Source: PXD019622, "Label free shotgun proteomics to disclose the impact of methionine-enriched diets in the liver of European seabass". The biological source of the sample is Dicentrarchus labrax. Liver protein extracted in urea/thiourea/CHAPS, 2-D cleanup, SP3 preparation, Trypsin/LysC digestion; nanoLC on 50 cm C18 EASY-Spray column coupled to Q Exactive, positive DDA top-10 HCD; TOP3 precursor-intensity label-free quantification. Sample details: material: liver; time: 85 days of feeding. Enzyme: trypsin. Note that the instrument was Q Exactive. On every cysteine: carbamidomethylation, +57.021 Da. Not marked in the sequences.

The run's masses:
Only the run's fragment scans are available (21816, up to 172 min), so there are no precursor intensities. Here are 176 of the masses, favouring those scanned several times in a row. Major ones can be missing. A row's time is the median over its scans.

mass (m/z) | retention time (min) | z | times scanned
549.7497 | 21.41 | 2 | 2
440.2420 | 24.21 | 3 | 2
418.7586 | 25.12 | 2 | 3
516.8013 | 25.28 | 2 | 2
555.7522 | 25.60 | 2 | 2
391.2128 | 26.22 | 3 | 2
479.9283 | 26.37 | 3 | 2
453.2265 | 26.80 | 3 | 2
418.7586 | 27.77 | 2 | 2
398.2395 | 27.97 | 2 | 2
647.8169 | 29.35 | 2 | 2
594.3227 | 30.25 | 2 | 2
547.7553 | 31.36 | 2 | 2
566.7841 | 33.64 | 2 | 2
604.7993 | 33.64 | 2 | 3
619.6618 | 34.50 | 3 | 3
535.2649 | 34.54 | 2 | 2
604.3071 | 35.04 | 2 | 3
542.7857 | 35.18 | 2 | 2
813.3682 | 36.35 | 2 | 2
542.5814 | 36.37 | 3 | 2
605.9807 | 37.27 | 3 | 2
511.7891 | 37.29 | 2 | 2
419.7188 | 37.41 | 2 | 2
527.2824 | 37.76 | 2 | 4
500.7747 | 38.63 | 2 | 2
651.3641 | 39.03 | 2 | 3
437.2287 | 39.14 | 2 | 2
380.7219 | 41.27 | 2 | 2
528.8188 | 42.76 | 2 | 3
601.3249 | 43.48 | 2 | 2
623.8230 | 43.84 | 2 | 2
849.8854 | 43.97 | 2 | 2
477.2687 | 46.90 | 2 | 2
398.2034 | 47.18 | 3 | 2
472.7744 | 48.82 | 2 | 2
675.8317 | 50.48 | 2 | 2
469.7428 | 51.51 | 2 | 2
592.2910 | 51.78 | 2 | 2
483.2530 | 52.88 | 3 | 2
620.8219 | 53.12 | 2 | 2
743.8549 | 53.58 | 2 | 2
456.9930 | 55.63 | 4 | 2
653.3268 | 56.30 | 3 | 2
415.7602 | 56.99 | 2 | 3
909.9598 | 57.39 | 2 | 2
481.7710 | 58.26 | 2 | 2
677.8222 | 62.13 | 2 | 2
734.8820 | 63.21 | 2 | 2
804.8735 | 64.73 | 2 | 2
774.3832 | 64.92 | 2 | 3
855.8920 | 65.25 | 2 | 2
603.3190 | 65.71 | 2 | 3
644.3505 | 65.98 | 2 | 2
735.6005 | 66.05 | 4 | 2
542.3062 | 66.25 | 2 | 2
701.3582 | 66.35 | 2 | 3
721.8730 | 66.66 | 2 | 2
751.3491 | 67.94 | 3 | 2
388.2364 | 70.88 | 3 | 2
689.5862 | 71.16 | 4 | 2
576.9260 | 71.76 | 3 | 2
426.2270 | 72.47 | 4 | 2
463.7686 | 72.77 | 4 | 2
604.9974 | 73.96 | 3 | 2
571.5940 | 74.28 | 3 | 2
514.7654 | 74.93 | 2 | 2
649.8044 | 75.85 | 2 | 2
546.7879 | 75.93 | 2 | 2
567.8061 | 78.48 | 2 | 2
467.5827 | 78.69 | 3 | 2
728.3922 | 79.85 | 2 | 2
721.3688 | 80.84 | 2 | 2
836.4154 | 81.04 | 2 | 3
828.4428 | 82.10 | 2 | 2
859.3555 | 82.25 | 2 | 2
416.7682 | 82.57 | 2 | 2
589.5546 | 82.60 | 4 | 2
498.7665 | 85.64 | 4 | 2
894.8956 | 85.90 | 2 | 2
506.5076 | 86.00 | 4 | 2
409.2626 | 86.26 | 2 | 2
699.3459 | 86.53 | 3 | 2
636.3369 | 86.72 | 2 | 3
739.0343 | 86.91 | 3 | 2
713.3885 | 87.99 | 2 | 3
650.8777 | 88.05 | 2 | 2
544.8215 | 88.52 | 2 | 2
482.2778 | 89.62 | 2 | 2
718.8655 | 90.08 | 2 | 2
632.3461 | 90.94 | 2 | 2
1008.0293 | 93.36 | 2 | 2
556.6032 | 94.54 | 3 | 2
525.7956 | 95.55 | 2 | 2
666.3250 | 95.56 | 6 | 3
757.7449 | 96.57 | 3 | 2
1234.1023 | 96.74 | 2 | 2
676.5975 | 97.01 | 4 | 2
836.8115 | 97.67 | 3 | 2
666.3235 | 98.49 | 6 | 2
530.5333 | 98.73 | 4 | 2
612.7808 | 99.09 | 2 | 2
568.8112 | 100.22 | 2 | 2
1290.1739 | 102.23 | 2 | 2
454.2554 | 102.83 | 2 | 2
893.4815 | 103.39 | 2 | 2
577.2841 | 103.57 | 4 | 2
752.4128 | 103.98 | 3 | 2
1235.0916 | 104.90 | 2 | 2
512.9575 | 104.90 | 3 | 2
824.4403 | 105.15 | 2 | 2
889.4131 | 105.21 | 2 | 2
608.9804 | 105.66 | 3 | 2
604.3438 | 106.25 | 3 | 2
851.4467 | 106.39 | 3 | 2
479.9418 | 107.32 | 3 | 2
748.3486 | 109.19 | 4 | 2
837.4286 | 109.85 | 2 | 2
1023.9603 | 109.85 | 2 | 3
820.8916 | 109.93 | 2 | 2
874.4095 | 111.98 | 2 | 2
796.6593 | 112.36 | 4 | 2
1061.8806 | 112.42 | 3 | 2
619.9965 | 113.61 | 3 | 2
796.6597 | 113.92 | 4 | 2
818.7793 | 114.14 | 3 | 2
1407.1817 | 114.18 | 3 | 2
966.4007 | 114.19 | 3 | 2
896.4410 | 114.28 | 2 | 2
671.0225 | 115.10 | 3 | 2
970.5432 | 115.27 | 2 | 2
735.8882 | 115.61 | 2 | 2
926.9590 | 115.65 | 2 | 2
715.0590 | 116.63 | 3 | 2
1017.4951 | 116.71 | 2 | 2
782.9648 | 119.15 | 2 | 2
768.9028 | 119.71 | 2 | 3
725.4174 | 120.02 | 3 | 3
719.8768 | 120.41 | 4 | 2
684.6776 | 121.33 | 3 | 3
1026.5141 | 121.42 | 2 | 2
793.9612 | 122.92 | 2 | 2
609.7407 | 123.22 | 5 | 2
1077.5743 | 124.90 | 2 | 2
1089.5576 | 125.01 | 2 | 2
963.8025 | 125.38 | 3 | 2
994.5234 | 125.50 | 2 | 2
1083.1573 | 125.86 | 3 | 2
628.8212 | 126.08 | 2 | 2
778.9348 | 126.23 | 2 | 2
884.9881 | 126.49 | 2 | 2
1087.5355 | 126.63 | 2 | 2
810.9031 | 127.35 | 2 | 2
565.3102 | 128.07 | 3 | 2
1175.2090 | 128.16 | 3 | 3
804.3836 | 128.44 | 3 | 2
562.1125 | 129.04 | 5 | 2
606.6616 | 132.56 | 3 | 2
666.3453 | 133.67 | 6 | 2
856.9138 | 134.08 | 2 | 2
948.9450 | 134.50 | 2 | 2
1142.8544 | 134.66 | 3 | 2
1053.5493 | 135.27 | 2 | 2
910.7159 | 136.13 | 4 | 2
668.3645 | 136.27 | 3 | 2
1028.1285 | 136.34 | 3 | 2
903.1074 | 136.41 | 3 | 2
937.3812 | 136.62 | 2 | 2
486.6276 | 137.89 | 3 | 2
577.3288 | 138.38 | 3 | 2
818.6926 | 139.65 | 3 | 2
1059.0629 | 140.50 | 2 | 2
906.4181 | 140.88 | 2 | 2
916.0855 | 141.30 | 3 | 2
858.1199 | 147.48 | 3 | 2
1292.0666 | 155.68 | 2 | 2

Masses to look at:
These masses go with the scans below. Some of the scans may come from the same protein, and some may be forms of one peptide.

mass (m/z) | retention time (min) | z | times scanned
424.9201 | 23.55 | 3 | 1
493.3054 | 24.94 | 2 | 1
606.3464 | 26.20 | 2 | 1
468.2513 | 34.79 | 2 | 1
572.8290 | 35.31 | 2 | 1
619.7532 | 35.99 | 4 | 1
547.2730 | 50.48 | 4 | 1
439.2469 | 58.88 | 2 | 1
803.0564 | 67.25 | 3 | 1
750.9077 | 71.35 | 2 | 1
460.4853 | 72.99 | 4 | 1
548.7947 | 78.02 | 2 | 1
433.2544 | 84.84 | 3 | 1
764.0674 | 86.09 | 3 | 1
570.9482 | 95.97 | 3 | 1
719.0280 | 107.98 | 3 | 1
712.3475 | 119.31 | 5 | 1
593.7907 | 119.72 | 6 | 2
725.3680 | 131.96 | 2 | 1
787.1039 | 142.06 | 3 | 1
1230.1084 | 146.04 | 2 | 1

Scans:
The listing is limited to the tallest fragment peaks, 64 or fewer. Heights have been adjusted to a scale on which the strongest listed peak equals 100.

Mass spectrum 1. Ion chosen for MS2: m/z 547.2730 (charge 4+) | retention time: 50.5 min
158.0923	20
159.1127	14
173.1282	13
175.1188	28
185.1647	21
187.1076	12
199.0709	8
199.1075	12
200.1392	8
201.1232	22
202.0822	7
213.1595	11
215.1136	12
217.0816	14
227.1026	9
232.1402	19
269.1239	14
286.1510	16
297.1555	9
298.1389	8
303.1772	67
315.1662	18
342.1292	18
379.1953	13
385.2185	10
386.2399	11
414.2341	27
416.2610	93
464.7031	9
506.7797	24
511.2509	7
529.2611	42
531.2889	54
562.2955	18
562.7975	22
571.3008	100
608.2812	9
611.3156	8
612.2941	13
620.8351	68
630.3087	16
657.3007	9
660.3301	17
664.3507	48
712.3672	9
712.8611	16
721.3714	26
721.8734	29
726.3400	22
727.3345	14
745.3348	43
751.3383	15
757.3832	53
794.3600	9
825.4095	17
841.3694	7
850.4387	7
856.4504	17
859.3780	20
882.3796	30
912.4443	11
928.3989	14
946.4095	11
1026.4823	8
Possible identities:
1. KADVDTDNSVERVPEDLAGR - very strong, 99%
Peak annotations: y10++ 571.3008, y4 416.2610, y11++ 620.8351, y3 303.1772, y5 531.2889, y7 757.3832, y12++ 664.3507, b7 745.3348, b5 529.2611, y13++ isotope 721.8734, y1 175.1188, b4 414.2341, y13++ 721.3714, y9++ 506.7797, y10-H2O++ isotope 562.7975, b8 859.3780, y1-NH3 158.0923, y2 232.1402, b3 315.1662, int(PED) 342.1292, y10-H2O++ 562.2955, y8 856.4504, y6 660.3301, b6 630.3087, y13-NH3++ 712.8611, y3-NH3 286.1510, b9-H2O 928.3989, int(SV-CO) 159.1127, int(DT) 217.0816, b6-H2O 612.2941, y7++ 379.1953, y2-NH3 215.1136, b4-NH3++ 199.1075, int(SV) 187.1076, b9 946.4095, a4 386.2399, int(VER) 385.2185, b9-H2O++ 464.7031, y13-H2O++ 712.3672, b3-H2O 297.1555, b12-NH3++ 657.3007, int(PE) 227.1026, b3-NH3 298.1389, int(DT-H2O) 199.0709, b2 200.1392, b8-H2O 841.3694, b5-H2O 511.2509, int(NS) 202.0822

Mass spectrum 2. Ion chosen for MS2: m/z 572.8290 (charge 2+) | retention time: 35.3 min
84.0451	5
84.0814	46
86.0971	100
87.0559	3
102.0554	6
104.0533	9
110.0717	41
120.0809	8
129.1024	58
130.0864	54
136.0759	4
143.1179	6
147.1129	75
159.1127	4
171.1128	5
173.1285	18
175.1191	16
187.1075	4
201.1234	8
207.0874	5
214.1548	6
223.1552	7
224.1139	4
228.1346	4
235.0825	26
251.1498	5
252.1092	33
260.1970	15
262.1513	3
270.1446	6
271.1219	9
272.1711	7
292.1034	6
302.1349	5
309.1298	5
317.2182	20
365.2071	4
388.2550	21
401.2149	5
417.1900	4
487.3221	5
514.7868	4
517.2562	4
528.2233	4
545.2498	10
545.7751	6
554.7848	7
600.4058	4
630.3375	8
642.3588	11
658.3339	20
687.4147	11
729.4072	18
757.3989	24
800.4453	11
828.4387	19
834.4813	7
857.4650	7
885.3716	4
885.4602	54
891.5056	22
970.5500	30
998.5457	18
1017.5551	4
Possible identities:
1. MREQLVAGLK - very strong, 99%
Peak annotations: imm(L/I) 86.0971, y1 147.1129, y1-H2O 129.1024, b8 885.4602, y1-NH3 130.0864, imm(K-NH3) 84.0814, a9 970.5500, b6 757.3989, y4 388.2550, b5 658.3339, y3 317.2182, b7 828.4387, a6 729.4072, b9 998.5457, y2 260.1970, a7 800.4453, b4 545.2498, b2-NH3 271.1219, imm(M) 104.0533, a5 630.3375, a8 857.4650, imm(E) 102.0554, int(VA-CO) 143.1179, imm(E-H2O) 84.0451, y5 487.3221, int(VA) 171.1128, b4-NH3 528.2233, y6 600.4058, int(VAG) 228.1346, b3 417.1900, a4 517.2562

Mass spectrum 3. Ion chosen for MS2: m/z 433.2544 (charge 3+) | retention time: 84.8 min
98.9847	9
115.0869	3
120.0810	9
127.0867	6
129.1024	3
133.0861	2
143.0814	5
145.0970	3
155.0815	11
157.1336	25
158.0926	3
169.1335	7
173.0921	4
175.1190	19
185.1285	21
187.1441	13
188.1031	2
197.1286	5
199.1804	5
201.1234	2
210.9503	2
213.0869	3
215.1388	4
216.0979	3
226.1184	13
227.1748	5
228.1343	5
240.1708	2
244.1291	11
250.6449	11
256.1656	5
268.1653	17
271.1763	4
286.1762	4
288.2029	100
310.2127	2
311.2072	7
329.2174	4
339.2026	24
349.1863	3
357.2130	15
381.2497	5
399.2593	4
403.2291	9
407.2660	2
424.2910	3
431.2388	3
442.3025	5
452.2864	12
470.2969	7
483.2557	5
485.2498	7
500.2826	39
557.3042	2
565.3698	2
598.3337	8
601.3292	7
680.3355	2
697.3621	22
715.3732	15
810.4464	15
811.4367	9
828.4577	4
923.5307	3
Possible identities:
1. IAATILNTPDLR - very strong, 99%
Peak annotations: y2 288.2029, y4 500.2826, a2 157.1336, b4-H2O 339.2026, y6-H2O 697.3621, b2 185.1285, y1 175.1190, int(ATI-H2O) 268.1653, y7-H2O 810.4464, y6 715.3732, b4 357.2130, int(AAT-H2O) 226.1184, int(TI-CO) 187.1441, b5-H2O 452.2864, y4++ 250.6449, int(AT-H2O) 155.0815, int(AAT) 244.1291, y3 403.2291, y7-NH3 811.4367, b5 470.2969, y5 601.3292, b3 256.1656, int(IL-CO) 199.1804, int(AA) 143.0814, int(LN) 228.1343, y4-NH3 483.2557, a5 442.3025, int(TI-H2O) 197.1286, int(IL) 227.1748, int(ATI) 286.1762, int(AT) 173.0921, y7 828.4577, int(TI) 215.1388, y2-NH3 271.1763, int(ATIL) 399.2593, a4 329.2174, int(PD) 213.0869, int(AT-CO) 145.0970, int(AA-CO) 115.0869, y8-H2O 923.5307, y1-NH3 158.0926, y6-H2O++ 349.1863, int(NT) 216.0979, int(NT-CO) 188.1031, b6-H2O 565.3698

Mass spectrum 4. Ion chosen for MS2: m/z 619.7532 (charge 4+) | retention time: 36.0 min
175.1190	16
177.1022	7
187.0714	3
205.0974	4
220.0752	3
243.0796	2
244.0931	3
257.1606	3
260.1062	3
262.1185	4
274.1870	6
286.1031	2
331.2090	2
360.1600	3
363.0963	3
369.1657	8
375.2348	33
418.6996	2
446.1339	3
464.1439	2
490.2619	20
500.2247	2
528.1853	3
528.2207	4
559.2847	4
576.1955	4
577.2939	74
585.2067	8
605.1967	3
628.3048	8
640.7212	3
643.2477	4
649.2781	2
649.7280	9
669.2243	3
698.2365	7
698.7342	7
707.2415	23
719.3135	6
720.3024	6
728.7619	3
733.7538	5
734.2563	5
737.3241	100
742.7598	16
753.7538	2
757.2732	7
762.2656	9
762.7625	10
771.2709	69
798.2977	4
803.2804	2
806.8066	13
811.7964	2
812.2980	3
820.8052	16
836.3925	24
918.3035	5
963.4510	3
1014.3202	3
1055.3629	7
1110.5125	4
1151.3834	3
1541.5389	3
Possible identities:
1. GFGEHDCDHNEDAGVVCSDTVR - very strong, 99%
Peak annotations: y6 737.3241, y5 577.2939, b14++ 771.2709, y3 375.2348, y7 836.3925, b12++ 707.2415, y4 490.2619, b13++ 742.7598, b15++ 820.8052, y1 175.1190, b14-NH3++ 762.7625, b11++ 649.7280, b14-H2O++ 762.2656, b10++ 585.2067, y6++ 369.1657, b12-NH3++ 698.7342, b12-H2O++ 698.2365, b9 1055.3629, a2 177.1022, y6-H2O 719.3135, y2 274.1870, y6-NH3 720.3024, b13-H2O++ isotope 734.2563, b13-H2O++ 733.7538, b8 918.3035, b5 528.2207, b6 643.2477, b10-H2O++ 576.1955, y5-H2O 559.2847, b3 262.1185, b2 205.0974, y6-H2O++ 360.1600, int(VC) 260.1062, b15-NH3++ 812.2980, b9++ 528.1853, int(GE) 187.0714, y2-NH3 257.1606, int(NE) 244.0931, b14 1541.5389, int(CSD) 363.0963, b11-H2O++ 640.7212, y7++ 418.6996, b15-H2O++ 811.7964, int(CSDT) 464.1439, b7 803.2804, a5 500.2247

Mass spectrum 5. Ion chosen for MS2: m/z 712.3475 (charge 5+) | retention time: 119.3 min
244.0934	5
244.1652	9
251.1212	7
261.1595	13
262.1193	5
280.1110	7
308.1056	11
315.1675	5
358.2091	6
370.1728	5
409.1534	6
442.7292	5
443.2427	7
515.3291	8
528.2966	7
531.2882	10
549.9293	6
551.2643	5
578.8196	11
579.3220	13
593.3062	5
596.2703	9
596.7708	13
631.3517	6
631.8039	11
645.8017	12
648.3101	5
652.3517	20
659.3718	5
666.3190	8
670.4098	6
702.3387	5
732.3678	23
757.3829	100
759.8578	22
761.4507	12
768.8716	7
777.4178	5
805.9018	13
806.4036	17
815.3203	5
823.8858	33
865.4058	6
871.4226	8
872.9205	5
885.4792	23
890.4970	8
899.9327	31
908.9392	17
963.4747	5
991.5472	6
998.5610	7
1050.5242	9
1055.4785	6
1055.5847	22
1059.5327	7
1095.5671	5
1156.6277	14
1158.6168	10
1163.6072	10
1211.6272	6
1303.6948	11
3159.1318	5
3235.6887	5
Possible identities:
1. KEGSSHNWQHVIDQIGMFCFTGLKPEQVER - very strong, 99%
Peak annotations: y6 757.3829, b14++ 823.8858, y15++ 899.9327, y7 885.4792, y12++ 732.3678, b13++ 759.8578, y9 1055.5847, y11++ 652.3517, b16++ 908.9392, y13++ isotope 806.4036, y10 1156.6277, y10++ isotope 579.3220, y13++ 805.9018, b11++ 645.8017, int(FC) 308.1056, y10++ 578.8196, y11 1303.6948, y4 531.2882, b10++ 596.2703, y14++ 871.4226, int(FC-CO) 280.1110, y7++ 443.2427, y9++ 528.2966, y8 998.5610, int(CFT) 409.1534, b12++ 702.3387, int(DQ) 244.0934, b3 315.1675

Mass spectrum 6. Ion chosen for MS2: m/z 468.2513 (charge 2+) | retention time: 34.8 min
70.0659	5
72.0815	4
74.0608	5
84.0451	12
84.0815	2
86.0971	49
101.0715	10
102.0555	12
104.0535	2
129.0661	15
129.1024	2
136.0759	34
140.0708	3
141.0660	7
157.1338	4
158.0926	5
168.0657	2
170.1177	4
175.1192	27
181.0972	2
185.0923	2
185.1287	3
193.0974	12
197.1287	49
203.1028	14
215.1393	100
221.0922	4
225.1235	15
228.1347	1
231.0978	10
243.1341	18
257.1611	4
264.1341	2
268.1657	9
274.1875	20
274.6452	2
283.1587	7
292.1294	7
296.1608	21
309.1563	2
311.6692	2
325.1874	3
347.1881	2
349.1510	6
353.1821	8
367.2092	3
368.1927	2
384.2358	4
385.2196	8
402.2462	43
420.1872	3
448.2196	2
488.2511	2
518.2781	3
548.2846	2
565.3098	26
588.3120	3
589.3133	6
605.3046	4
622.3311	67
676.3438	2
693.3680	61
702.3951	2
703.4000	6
Possible identities:
1. ELAGYQVR - very strong, 99%
Peak annotations: a2 215.1393, y5 622.3311, y6 693.3680, imm(L/I) 86.0971, y3 402.2462, imm(Y) 136.0759, y1 175.1192, y4 565.3098, b3-H2O 296.1608, y2 274.1875, b2 243.1341, int(AG) 129.0661, b2-H2O 225.1235, imm(E-H2O) 84.0451, a1 102.0555, int(GY-CO) 193.0974, imm(Q) 101.0715, b4-H2O 353.1821, y3-NH3 385.2196, int(YQ) 292.1294, y4++ 283.1587, int(GYQ) 349.1510, y1-NH3 158.0926, int(LA-CO) 157.1338, y2-NH3 257.1611, int(GY) 221.0922, y3-H2O 384.2358, imm(V) 72.0815, y5-NH3 605.3046, int(LA) 185.1287, int(AGYQ) 420.1872, int(YQ-CO) 264.1341, y5++ 311.6692, y4-NH3++ 274.6452, y6-NH3 676.3438, y4-NH3 548.2846, int(GYQV) 448.2196, y6++ 347.1881, int(QV) 228.1347

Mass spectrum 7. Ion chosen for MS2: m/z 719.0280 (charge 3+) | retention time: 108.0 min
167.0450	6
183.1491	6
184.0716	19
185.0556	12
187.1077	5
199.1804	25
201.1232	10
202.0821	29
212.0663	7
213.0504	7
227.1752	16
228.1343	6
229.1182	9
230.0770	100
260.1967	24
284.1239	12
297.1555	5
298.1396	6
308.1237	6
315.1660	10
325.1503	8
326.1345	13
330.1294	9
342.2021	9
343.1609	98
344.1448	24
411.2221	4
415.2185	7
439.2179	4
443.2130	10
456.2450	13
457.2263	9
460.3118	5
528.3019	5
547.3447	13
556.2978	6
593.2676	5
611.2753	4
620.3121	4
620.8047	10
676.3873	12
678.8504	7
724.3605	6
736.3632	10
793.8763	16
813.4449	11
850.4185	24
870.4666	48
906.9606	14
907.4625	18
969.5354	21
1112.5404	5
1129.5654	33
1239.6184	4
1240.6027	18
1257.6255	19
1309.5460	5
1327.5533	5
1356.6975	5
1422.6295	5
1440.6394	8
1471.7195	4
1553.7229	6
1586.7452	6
Possible identities:
1. NDILLDDVQCVGHESSILK - very strong, 99%
Peak annotations: b2 230.0770, b3 343.1609, y8 870.4666, y10 1129.5654, a2 202.0821, int(IL-CO) 199.1804, y2 260.1967, int(LDD) 344.1448, y15++ 850.4185, y9 969.5354, y11 1257.6255, y16++ isotope 907.4625, y11-NH3 1240.6027, y14++ 793.8763, int(IL) 227.1752, y16++ 906.9606, b3-NH3 326.1345, b4 456.2450, y5 547.3447, y6 676.3873, y7 813.4449, a3 315.1660, int(LDDV) 443.2130, y11-NH3++ 620.8047, y13++ 736.3632, int(SI) 201.1232, int(DDV) 330.1294, int(DI) 229.1182, int(DIL) 342.2021, int(LLDD) 457.2263, b3-H2O 325.1503, b2-H2O 212.0663, b2-NH3 213.0504, y12++ 678.8504, y14 1586.7452, int(VQ) 228.1343, y12 1356.6975, y4 460.3118, y10-NH3 1112.5404, y13 1471.7195, y11-H2O 1239.6184, y11-H2O++ 620.3121, b4-NH3 439.2179

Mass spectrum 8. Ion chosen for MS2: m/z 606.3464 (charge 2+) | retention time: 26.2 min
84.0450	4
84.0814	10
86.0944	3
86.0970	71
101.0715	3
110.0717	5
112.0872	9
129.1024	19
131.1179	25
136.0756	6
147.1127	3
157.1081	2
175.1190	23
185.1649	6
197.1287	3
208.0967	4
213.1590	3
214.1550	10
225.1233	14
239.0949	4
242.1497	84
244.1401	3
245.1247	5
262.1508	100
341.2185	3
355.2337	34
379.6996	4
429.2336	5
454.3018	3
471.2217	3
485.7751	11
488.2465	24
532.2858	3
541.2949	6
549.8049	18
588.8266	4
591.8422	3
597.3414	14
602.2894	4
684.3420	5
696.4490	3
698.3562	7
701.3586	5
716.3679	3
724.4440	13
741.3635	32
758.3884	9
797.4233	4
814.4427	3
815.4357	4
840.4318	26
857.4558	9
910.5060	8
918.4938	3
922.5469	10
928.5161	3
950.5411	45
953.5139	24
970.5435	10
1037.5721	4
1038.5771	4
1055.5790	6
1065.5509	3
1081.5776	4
Possible identities:
1. IQLVGGRPESR - very strong, 99%
Peak annotations: y2 262.1508, b2 242.1497, imm(L/I) 86.0970, b9 950.5411, b3 355.2337, y7-NH3 741.3635, y8-NH3 840.4318, y4 488.2465, y9-NH3 953.5139, y1 175.1190, y10++ 549.8049, b2-NH3 225.1233, parent-H2O++ 597.3414, b7 724.4440, y9++ 485.7751, a9 922.5469, y9 970.5435, a2 214.1550, y8 857.4558, y7 758.3884, imm(R-NH3) 112.0872, y10-NH3++ 541.2949, int(LV-CO) 185.1649, y6-NH3 684.3420, y2-NH3 245.1247, y8++ 429.2336, y10-NH3 1081.5776, b10 isotope 1038.5771, imm(E-H2O) 84.0450, b10 1037.5721, y7++ 379.6996, y4-NH3 471.2217, imm(Q) 101.0715, int(QLV) 341.2185, b4 454.3018, int(LV) 213.1590, a7 696.4490, y2-H2O 244.1401, y1-H2O 157.1081

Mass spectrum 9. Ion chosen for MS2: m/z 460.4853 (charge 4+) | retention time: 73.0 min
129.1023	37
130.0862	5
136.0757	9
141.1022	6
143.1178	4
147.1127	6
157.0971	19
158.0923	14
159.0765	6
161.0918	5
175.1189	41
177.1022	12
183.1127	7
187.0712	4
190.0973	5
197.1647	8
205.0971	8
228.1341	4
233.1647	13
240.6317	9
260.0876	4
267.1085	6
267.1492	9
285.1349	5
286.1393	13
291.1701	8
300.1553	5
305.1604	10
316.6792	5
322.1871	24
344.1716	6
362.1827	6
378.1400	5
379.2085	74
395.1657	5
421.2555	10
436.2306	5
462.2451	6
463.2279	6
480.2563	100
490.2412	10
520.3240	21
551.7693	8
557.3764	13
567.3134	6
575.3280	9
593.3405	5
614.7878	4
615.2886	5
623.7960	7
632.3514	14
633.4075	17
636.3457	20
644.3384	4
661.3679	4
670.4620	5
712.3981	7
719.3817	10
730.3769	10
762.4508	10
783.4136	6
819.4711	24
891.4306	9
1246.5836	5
Possible identities:
1. KIQEHFFGDSGLTGFR - very strong, 99%
Peak annotations: y4 480.2563, y3 379.2085, y1 175.1189, y2 322.1871, b5 636.3457, y1-NH3 158.0923, y6-H2O 632.3514, int(FG-CO) 177.1022, y7-H2O 719.3817, y2-NH3 305.1604, y4++ 240.6317, y5-H2O 575.3280, y9-H2O 891.4306, b9++ 551.7693, int(FG) 205.0971, b11++ 623.7960, b6 783.4136, y4-NH3 463.2279, int(TG) 159.0765, y4-H2O 462.2451, int(EH) 267.1085, y3-NH3 362.1827, y6-H2O++ 316.6792, int(QEH) 395.1657, int(HF) 285.1349, y5 593.3405, b11 1246.5836, b11-NH3++ 615.2886, b11-H2O++ 614.7878, int(GDS) 260.0876

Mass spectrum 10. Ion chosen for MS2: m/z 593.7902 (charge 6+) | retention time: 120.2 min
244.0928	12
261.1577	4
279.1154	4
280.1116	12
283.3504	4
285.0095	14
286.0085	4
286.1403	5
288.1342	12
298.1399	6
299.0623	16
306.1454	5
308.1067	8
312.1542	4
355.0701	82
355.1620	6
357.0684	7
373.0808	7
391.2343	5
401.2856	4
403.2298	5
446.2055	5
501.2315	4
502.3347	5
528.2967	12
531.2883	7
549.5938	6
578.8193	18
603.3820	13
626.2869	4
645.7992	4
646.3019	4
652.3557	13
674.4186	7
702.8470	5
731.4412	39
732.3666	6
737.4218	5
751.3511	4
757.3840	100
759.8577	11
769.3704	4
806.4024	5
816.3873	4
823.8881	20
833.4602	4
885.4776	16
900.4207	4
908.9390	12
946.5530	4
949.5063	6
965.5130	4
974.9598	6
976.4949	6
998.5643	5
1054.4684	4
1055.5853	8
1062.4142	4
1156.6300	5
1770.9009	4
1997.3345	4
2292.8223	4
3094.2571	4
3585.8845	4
The same neutral mass as scan 5, at another charge. The peaks in common include scan 5's y7, y8, y9, y9++, y10, y10++, y11++ and y12++.
Possible identities:
1. KEGSSHNWQHVIDQIGMFCFTGLKPEQVER - very strong, 99%
Peak annotations: y6 757.3840, b14++ 823.8881, y10++ 578.8193, y7 885.4776, y11++ 652.3557, int(FTG-H2O) 288.1342, int(FC-CO) 280.1116, b16++ 908.9390, int(DQ) 244.0928, y9++ 528.2967, b13++ 759.8577, y9 1055.5853, int(FC) 308.1067, y4 531.2883, b14+++ 549.5938, b3-NH3 298.1399, int(PEQ) 355.1620, y12++ 732.3666, y8 998.5643, y3 403.2298, int(FTG) 306.1454, y10 1156.6300, b11++ isotope 646.3019, b13-NH3++ 751.3511, b9 1054.4684, b16-NH3++ 900.4207, b6 626.2869, int(MF) 279.1154, b11++ 645.7992

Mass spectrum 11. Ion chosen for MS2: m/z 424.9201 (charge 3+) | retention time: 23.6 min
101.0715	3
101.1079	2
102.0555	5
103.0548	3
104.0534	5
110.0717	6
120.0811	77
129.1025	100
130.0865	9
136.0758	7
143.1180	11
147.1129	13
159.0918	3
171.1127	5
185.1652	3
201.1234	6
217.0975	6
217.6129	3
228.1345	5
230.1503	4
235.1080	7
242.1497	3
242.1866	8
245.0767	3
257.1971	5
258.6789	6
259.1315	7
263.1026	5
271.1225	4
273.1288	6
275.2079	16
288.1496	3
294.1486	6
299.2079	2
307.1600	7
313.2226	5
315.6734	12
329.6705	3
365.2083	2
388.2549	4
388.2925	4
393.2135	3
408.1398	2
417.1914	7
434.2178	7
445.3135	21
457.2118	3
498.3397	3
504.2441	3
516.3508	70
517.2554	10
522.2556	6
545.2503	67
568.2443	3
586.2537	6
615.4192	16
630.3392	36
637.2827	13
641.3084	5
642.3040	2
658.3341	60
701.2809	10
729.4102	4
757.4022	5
Relative to scan 2, the neutral mass is about 128.10 Da heavier. Shared peaks include scan 2's b3, b4, b5, b6 and y1. Shifted by that mass: that scan's y2 to 388.2925 (y3 here), y3 to 445.3135 (y4 here), y4 to 516.3508 (y5 here), y5 to 615.4192 (y6 here).
Possible identities:
1. MREQLVAGLKK - very strong, 99%
Peak annotations: y1-H2O 129.1025, y5 516.3508, b4 545.2503, b5 658.3341, a5 630.3392, y4 445.3135, y2 275.2079, y6 615.4192, y1 147.1129, int(VA-CO) 143.1180, a4 517.2554, y1-NH3 130.0865, int(LK) 242.1866, b3 417.1914, y5++ 258.6789, b4++ 273.1288, imm(E) 102.0555, b5-NH3 641.3084, imm(M) 104.0534, y2-H2O 257.1971, int(VAG) 228.1345, b6 757.4022, int(VA) 171.1127, b2-NH3 271.1225, y3 388.2925, a6 729.4102, b2 288.1496, imm(Q) 101.0715, b5++ 329.6705, int(QL) 242.1497, imm(K) 101.1079, int(GLK) 299.2079

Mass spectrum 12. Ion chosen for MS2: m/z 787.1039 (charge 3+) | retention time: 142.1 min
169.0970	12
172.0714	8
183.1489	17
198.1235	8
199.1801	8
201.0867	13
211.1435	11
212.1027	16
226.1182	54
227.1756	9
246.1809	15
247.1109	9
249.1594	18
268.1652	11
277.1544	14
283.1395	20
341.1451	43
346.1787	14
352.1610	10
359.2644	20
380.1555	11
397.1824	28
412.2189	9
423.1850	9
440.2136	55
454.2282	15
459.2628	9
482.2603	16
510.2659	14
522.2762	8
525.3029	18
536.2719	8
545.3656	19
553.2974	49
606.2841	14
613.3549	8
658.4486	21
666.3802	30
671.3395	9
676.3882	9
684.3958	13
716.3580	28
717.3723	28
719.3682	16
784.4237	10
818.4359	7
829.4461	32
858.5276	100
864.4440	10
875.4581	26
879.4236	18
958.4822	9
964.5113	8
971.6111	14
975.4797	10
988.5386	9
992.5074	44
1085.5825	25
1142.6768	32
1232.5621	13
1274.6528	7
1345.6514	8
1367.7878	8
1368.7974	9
Possible identities:
1. LPNEVIYYPQGNIAELSVLVK - very strong, 99%
Peak annotations: y8 858.5276, int(PNEV) 440.2136, b5 553.2974, b8 992.5074, int(PNE) 341.1451, y11 1142.6768, b7 829.4461, b6 666.3802, int(PNEVIY) 716.3580, int(PQGN) 397.1824, y6 658.4486, int(PQG) 283.1395, y3 359.2644, y5 545.3656, a5 525.3029, a2 183.1489, b4 454.2282, y2 246.1809, y9 971.6111, int(PQGNI) 510.2659, y13++ 684.3958, b2 211.1435, b8-NH3 975.4797, y13 isotope 1368.7974, a8 964.5113, y13 1367.7878, b5-NH3 536.2719

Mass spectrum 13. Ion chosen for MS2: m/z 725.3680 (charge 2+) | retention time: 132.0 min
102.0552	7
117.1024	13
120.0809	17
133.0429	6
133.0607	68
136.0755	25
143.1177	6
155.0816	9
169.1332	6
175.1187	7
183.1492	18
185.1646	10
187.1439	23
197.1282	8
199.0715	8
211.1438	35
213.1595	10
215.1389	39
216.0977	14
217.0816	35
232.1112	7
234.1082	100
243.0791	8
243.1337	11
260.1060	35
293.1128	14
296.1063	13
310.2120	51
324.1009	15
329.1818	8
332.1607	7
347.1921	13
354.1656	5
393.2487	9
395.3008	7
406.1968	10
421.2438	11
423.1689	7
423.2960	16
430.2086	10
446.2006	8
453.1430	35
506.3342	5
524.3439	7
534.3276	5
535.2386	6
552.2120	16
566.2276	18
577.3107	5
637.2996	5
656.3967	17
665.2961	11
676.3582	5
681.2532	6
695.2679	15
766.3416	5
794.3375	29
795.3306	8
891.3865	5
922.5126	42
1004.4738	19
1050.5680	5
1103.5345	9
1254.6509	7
Possible identities:
1. VCYELEPLVITN - very strong, 99%
Peak annotations: y2 234.1082, y1 133.0607, int(PLV) 310.2120, int(IT) 215.1389, b2 260.1060, int(PL) 211.1438, y2-NH3 217.0816, int(CYE) 453.1430, b6 794.3375, imm(Y) 136.0755, int(IT-CO) 187.1439, b8 1004.4738, int(CYEL) 566.2276, int(PL-CO) 183.1492, y6 656.3967, int(PLVI) 423.2960, b4 552.2120, int(CY) 324.1009, y2-H2O 216.0977, int(YE) 293.1128, int(CY-CO) 296.1063, y3 347.1921, int(EL) 243.1337, b5 665.2961, int(LV-CO) 185.1646, int(LV) 213.1595, int(YEL) 406.1968, b9 1103.5345, y3-H2O 329.1818, int(IT-H2O) 197.1282, int(PLVIT) 524.3439, a2 232.1112, b3 423.1689, imm(E) 102.0552, imm(C(cam)) 133.0429, int(YELE) 535.2386, b7 891.3865, a5 637.2996, a6 766.3416

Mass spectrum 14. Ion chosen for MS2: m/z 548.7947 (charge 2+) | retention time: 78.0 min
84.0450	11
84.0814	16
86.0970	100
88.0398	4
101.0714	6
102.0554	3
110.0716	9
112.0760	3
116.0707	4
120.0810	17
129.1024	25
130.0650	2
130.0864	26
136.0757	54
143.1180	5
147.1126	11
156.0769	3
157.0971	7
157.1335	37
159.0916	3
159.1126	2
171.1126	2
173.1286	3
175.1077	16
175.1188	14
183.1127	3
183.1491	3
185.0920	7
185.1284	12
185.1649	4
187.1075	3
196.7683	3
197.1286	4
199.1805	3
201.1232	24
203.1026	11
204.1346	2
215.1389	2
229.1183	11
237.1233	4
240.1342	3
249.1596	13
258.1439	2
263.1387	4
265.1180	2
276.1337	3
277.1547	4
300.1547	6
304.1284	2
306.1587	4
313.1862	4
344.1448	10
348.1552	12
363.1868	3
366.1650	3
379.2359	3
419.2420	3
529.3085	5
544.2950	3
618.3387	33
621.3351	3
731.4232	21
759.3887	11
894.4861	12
Possible identities:
1. TTYIAQLMR - very strong, 99%
Peak annotations: imm(L/I) 86.0970, imm(Y) 136.0757, int(IA-CO) 157.1335, y5 618.3387, y6 731.4232, a2 175.1077, y1 175.1188, int(YI-CO) 249.1596, y7 894.4861, b3-H2O 348.1552, int(IA) 185.1284, imm(Q-NH3) 84.0450, b2 203.1026, b2-H2O 185.0920, imm(Q) 101.0714, y2 306.1587, int(YI) 277.1547, int(IAQ) 313.1862, int(TY-CO) 237.1233, y3 419.2420, b3 366.1650, int(TY) 265.1180

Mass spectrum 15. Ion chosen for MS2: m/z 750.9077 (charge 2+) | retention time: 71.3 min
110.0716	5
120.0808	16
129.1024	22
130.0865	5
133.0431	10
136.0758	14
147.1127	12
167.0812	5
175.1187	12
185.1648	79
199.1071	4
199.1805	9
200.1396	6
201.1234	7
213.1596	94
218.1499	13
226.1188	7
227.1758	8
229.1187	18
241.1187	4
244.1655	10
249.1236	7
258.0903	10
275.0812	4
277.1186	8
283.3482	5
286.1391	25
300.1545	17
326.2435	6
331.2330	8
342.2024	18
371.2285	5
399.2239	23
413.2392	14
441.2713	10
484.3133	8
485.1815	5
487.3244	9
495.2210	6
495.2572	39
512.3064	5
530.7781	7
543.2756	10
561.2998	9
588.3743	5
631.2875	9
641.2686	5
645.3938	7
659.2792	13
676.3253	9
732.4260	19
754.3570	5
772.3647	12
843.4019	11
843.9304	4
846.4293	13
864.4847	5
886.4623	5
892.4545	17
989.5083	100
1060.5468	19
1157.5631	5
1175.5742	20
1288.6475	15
Possible identities:
1. VLLDAPCSGTGVIAK - very strong, 99%
Peak annotations: y10 989.5083, b2 213.1596, a2 185.1648, y10++ 495.2572, y1-H2O 129.1024, y12 1175.5742, y11 1060.5468, y8 732.4260, int(LD) 229.1187, int(LLD) 342.2024, y9 892.4545, int(LDA) 300.1545, y13 1288.6475, int(LLDA) 413.2392, y2 218.1499, y1 147.1127, b4 441.2713, imm(C(cam)) 133.0431, int(PC) 258.0903, int(LL-CO) 199.1805, y5 487.3244, y3 331.2330, int(LL) 227.1758, a5 484.3133, y7 645.3938, y11++ 530.7781, y2-NH3 201.1234, y2-H2O 200.1396, b3 326.2435, int(TGVI) 371.2285, y1-NH3 130.0865, y6 588.3743, y12-H2O 1157.5631, b5 512.3064

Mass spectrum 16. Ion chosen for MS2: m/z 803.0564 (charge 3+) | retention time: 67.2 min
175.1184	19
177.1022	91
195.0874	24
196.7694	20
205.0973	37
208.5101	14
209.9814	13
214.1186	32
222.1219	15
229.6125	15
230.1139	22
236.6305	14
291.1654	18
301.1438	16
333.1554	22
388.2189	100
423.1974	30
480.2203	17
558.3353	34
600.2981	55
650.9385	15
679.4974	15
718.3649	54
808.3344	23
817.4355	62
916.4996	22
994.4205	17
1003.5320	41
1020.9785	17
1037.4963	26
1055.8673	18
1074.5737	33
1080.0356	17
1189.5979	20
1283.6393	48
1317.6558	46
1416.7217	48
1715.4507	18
Possible identities:
1. GFQTSTCAHVQDASVVCAAQLR selected as M+1 - strong, 90%
Peak annotations: a2 177.1022, y7 817.4355, y6 718.3649, y13 1416.7217, y12 1317.6558, y9 1003.5320, b2 205.0973, y5 558.3353, y10 1074.5737, y19++ 1037.4963, int(QT) 230.1139, b3 333.1554, y8 916.4996, y11 1189.5979, y1 175.1184, int(HVQD) 480.2203

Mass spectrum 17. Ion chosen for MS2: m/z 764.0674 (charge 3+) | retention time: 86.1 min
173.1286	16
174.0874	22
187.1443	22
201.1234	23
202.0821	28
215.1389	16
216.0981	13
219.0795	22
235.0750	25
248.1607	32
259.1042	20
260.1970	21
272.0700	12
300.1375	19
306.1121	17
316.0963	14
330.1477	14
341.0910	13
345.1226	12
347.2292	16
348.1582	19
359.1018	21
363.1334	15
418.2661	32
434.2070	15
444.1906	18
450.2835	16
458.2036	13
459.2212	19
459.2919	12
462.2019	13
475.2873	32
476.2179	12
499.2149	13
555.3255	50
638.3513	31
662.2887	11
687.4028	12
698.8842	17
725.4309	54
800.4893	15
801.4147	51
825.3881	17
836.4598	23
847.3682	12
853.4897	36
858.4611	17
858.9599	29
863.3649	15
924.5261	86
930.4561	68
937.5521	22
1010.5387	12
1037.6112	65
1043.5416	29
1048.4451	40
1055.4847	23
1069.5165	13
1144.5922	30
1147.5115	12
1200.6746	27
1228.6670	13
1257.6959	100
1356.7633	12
Possible identities:
1. ISM[Oxidation]AGVTSGNVGYLAQGIHAVTK - very strong, 99%
Peak annotations: y12 1257.6959, y9 924.5261, y10 1037.6112, y7 725.4309, y5 555.3255, y8 853.4897, y2 248.1607, y4 418.2661, y17++ isotope 858.9599, y11 1200.6746, int(SM[Oxidation]) 235.0750, y8-NH3 836.4598, b2 201.1234, int(M[Oxidation]A) 219.0795, int(SGN) 259.1042, b3 348.1582, y17++ 858.4611, int(SM[Oxidation]A) 306.1121, y3 347.2292, a2 173.1286, int(SM[Oxidation]AG) 363.1334, int(NVGY) 434.2070, b3-H2O 330.1477, b5-H2O 458.2036, y13 1356.7633, b5 476.2179

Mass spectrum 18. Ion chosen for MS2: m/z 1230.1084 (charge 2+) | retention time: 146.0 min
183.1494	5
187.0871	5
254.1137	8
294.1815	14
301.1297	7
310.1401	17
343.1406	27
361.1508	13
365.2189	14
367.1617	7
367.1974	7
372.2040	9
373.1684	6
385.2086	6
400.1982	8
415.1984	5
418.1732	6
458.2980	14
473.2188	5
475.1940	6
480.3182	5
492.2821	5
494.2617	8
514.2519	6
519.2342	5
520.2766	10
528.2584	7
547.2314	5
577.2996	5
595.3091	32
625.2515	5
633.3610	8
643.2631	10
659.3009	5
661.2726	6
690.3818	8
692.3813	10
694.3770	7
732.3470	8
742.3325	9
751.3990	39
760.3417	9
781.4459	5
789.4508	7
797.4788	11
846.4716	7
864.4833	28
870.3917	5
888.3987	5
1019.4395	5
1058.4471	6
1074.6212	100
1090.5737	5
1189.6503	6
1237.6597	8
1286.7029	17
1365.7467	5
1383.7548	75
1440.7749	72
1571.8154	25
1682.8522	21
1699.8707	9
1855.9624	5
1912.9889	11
Possible identities:
1. SSWWGGVQMGPPDPILGVTEAFK - very strong, 99%
Peak annotations: y10 1074.6212, y13 1383.7548, y14 1440.7749, y7 751.3990, y5 595.3091, y8 864.4833, b3-H2O 343.1406, y15 1571.8154, y16-NH3 1682.8522, y12 1286.7029, int(PPD) 310.1401, y3 365.2189, y2 294.1815, b3 361.1508, y19 1912.9889, y13++ 692.3813, int(PPDPI) 520.2766, b6-H2O 643.2631, b7-H2O 742.3325, b7 760.3417, y16 1699.8707, int(PPDPIL) 633.3610, int(WGGV) 400.1982, a7 732.3470, y4 494.2617, int(WGG) 301.1297, y6 694.3770, int(GPPD) 367.1617, y8-H2O 846.4716, y11 1189.6503, int(WW) 373.1684, b10-H2O 1058.4471, b6 661.2726, b8 888.3987, b8-H2O 870.3917, b9 1019.4395, int(PILGV) 480.3182, b4 547.2314, y18 1855.9624, a4 519.2342, y5-H2O 577.2996, y13-H2O 1365.7467

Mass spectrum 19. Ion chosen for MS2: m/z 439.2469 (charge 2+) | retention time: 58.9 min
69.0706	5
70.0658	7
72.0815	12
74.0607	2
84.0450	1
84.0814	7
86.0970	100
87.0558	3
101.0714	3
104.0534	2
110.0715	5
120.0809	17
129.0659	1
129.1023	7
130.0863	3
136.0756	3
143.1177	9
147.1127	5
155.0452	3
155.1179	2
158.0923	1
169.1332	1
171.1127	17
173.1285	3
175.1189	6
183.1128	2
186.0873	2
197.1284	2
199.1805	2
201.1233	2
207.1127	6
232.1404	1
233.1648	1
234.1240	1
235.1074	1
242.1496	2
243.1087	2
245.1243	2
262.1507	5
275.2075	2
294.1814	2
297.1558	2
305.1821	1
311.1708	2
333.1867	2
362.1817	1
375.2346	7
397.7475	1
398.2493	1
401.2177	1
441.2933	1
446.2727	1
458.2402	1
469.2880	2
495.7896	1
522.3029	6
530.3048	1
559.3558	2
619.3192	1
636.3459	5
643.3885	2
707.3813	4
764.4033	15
Possible identities:
1. IGANFLSR - very strong, 99%
Peak annotations: imm(L/I) 86.0970, imm(F) 120.0809, b2 171.1127, y7 764.4033, a2 143.1177, y3 375.2346, y4 522.3029, y1 175.1189, y2 262.1507, y5 636.3459, y6 707.3813, int(GA-CO) 101.0714, imm(N) 87.0558, int(LS-CO) 173.1285, b3 242.1496, int(LS) 201.1233, int(AN) 186.0873, int(LS-H2O) 183.1128, int(GAN) 243.1087, y2-NH3 245.1243, y5-NH3 619.3192, y1-NH3 158.0923, int(GA) 129.0659

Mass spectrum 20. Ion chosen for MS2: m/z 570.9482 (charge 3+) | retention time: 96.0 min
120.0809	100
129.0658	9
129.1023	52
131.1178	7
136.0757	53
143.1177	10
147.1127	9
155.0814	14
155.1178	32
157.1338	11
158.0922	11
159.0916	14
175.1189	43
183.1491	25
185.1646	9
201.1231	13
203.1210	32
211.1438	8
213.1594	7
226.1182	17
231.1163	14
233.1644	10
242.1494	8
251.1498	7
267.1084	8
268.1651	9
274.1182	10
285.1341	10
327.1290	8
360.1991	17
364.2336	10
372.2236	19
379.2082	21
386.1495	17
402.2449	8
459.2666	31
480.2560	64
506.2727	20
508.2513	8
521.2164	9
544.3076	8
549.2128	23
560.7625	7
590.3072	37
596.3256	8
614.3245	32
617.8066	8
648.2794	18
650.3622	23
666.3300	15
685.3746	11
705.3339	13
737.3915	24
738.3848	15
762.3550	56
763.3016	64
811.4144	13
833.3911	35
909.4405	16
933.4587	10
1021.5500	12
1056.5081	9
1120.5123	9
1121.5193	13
Relative to scan 9, the neutral mass is about 128.09 Da lighter. Recurring here: scan 9's y1, y3 and y4. Shifted by that mass: scan 9's b5 to 508.2513 (b4 here).
Possible identities:
1. IQEHFFGDSGLTGFR - very strong, 99%
Peak annotations: imm(F) 120.0809, y4 480.2560, y1 175.1189, y7 737.3915, y6 650.3622, y3 379.2082, y7-H2O++ 360.1991, y9 909.4405, y1-NH3 158.0922, y10 1056.5081, b2 242.1494, b4 508.2513

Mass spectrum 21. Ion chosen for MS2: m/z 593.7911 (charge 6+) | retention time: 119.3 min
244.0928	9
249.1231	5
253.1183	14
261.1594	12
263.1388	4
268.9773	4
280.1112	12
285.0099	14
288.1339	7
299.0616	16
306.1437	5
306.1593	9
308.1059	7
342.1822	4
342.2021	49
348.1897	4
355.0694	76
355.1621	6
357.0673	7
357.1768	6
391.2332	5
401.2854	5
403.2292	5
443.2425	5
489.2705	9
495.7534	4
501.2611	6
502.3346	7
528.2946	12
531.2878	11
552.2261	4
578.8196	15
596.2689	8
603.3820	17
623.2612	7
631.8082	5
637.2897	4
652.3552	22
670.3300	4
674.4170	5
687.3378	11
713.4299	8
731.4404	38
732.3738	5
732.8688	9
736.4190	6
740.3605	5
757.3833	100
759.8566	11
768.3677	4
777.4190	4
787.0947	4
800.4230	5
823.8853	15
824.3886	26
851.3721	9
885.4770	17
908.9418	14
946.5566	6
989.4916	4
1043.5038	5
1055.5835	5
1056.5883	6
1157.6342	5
The same neutral mass as scan 5, at another charge and at about the same time. The peaks in common include scan 5's y6, y7, y7++, y9, y9++, y10++, y11++ and y12++.
Possible identities:
1. KEGSSHNWQHVIDQIGMFCFTGLKPEQVER - strong, 90%
Peak annotations: y6 757.3833, b14++ isotope 824.3886, y11++ 652.3552, y7 885.4770, y10++ 578.8196, b14++ 823.8853, b16++ 908.9418, y9++ 528.2946, b13++ 759.8566, y4 531.2878, b10++ 596.2689, int(FTG-H2O) 288.1339, int(PEQ) 355.1621, int(IDQ) 357.1768, y9 isotope 1056.5883, y3 403.2292, int(FTG) 306.1437, y9 1055.5835, y7++ 443.2425, y6-NH3 740.3605, y12++ 732.3738, b11-NH3++ 637.2897

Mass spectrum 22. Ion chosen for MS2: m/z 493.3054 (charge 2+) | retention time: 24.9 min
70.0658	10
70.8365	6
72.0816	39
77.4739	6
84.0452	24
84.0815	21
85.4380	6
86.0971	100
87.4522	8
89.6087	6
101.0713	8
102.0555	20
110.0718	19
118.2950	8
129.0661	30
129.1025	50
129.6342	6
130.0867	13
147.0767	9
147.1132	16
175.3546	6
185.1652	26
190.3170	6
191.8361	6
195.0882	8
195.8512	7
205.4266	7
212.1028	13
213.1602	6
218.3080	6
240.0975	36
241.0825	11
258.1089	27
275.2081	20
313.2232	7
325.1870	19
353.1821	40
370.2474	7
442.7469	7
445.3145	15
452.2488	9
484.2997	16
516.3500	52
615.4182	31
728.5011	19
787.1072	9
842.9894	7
Relative to scan 11, this peptide measures about 287.14 Da lighter. Shared peaks include that scan's y1, y2, y4, y5 and y6. Moved by the same mass: scan 11's b4 to 258.1089 (b2 here).
Possible identities:
1. EQLVAGLKK - very strong, 99%
Peak annotations: imm(L/I) 86.0971, y5 516.3500, y1-H2O 129.1025, b3-H2O 353.1821, imm(V) 72.0816, b2-H2O 240.0975, y6 615.4182, int(AG) 129.0661, b2 258.1089, int(LV-CO) 185.1652, imm(E-H2O) 84.0452, imm(K-NH3) 84.0815, y2 275.2081, a1 102.0555, y7 728.5011, y1 147.1132, parent-H2O++ 484.2997, y4 445.3145, y1-NH3 130.0867, b2-NH3 241.0825, b4-H2O 452.2488, imm(Q) 101.0713, int(AGLK) 370.2474, int(LV) 213.1602

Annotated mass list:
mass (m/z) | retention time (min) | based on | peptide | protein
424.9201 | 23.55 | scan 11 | MREQLVAGLKK | Aspartate aminotransferase (A0A8C4EX55)
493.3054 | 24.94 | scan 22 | EQLVAGLKK | Aspartate aminotransferase (A0A8C4EX55)
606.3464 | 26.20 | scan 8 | IQLVGGRPESR | Soluble scavenger receptor cysteine-rich domain-containing protein SSC5D (A0A8C4EB76)
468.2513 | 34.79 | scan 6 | ELAGYQVR | Soluble scavenger receptor cysteine-rich domain-containing protein SSC5D (A0A8C4EB76)
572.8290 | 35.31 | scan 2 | MREQLVAGLK | Aspartate aminotransferase (A0A8C4EX55)
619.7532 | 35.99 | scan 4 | GFGEHDCDHNEDAGVVCSDTVR | Soluble scavenger receptor cysteine-rich domain-containing protein SSC5D (A0A8C4EB76)
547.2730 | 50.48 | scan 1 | KADVDTDNSVERVPEDLAGR | Soluble scavenger receptor cysteine-rich domain-containing protein SSC5D (A0A8C4EB76)
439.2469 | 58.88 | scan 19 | IGANFLSR | Aspartate aminotransferase (A0A8C4EX55)
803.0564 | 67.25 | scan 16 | GFQTSTCAHVQDASVVCAAQLR selected as M+1 | Soluble scavenger receptor cysteine-rich domain-containing protein SSC5D (A0A8C4EB76)
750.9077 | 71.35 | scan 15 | VLLDAPCSGTGVIAK | SAM-dependent MTase RsmB/NOP-type domain-containing protein (A0A8C4GE85)
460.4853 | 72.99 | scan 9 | KIQEHFFGDSGLTGFR | Soluble scavenger receptor cysteine-rich domain-containing protein SSC5D (A0A8C4EB76)
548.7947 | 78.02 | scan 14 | TTYIAQLMR | SAM-dependent MTase RsmB/NOP-type domain-containing protein (A0A8C4GE85)
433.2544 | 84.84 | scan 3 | IAATILNTPDLR | Aspartate aminotransferase (A0A8C4EX55)
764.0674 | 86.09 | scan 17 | ISM[Oxidation]AGVTSGNVGYLAQGIHAVTK | Aspartate aminotransferase (A0A8C4EX55)
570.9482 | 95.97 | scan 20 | IQEHFFGDSGLTGFR | Soluble scavenger receptor cysteine-rich domain-containing protein SSC5D (A0A8C4EB76)
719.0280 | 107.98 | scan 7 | NDILLDDVQCVGHESSILK | Soluble scavenger receptor cysteine-rich domain-containing protein SSC5D (A0A8C4EB76)
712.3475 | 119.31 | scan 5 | KEGSSHNWQHVIDQIGMFCFTGLKPEQVER | Aspartate aminotransferase (A0A8C4EX55)
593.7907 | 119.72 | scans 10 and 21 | KEGSSHNWQHVIDQIGMFCFTGLKPEQVER | Aspartate aminotransferase (A0A8C4EX55)
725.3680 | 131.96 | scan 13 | VCYELEPLVITN | Soluble scavenger receptor cysteine-rich domain-containing protein SSC5D (A0A8C4EB76)
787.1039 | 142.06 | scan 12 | LPNEVIYYPQGNIAELSVLVK | Soluble scavenger receptor cysteine-rich domain-containing protein SSC5D (A0A8C4EB76)
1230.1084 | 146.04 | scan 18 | SSWWGGVQMGPPDPILGVTEAFK | Aspartate aminotransferase (A0A8C4EX55)

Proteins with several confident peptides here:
- Scans 1, 4, 6, 7, 8, 9, 12, 13, 16 and 20: 10 peptides of Soluble scavenger receptor cysteine-rich domain-containing protein SSC5D (LOC127367859, A0A8C4EB76). These scans cover residues 32-42, 94-112, 320-341, 388-403, 598-605, 824-845, 1025-1045 and 1239-1270 of its 1270 residues.
- Scans 2, 3, 5, 10, 11, 17, 18, 19, 21 and 22: 8 peptides of Aspartate aminotransferase (LOC127351628, A0A8C4EX55). These scans cover residues 29-51, 139-146, 325-336, 353-392 and 407-429 of its 429 residues.
- Scans 14 and 15: 2 peptides of SAM-dependent MTase RsmB/NOP-type domain-containing protein (A0A8C4GE85). These scans cover residues 411-419 and 469-483 of its 754 residues.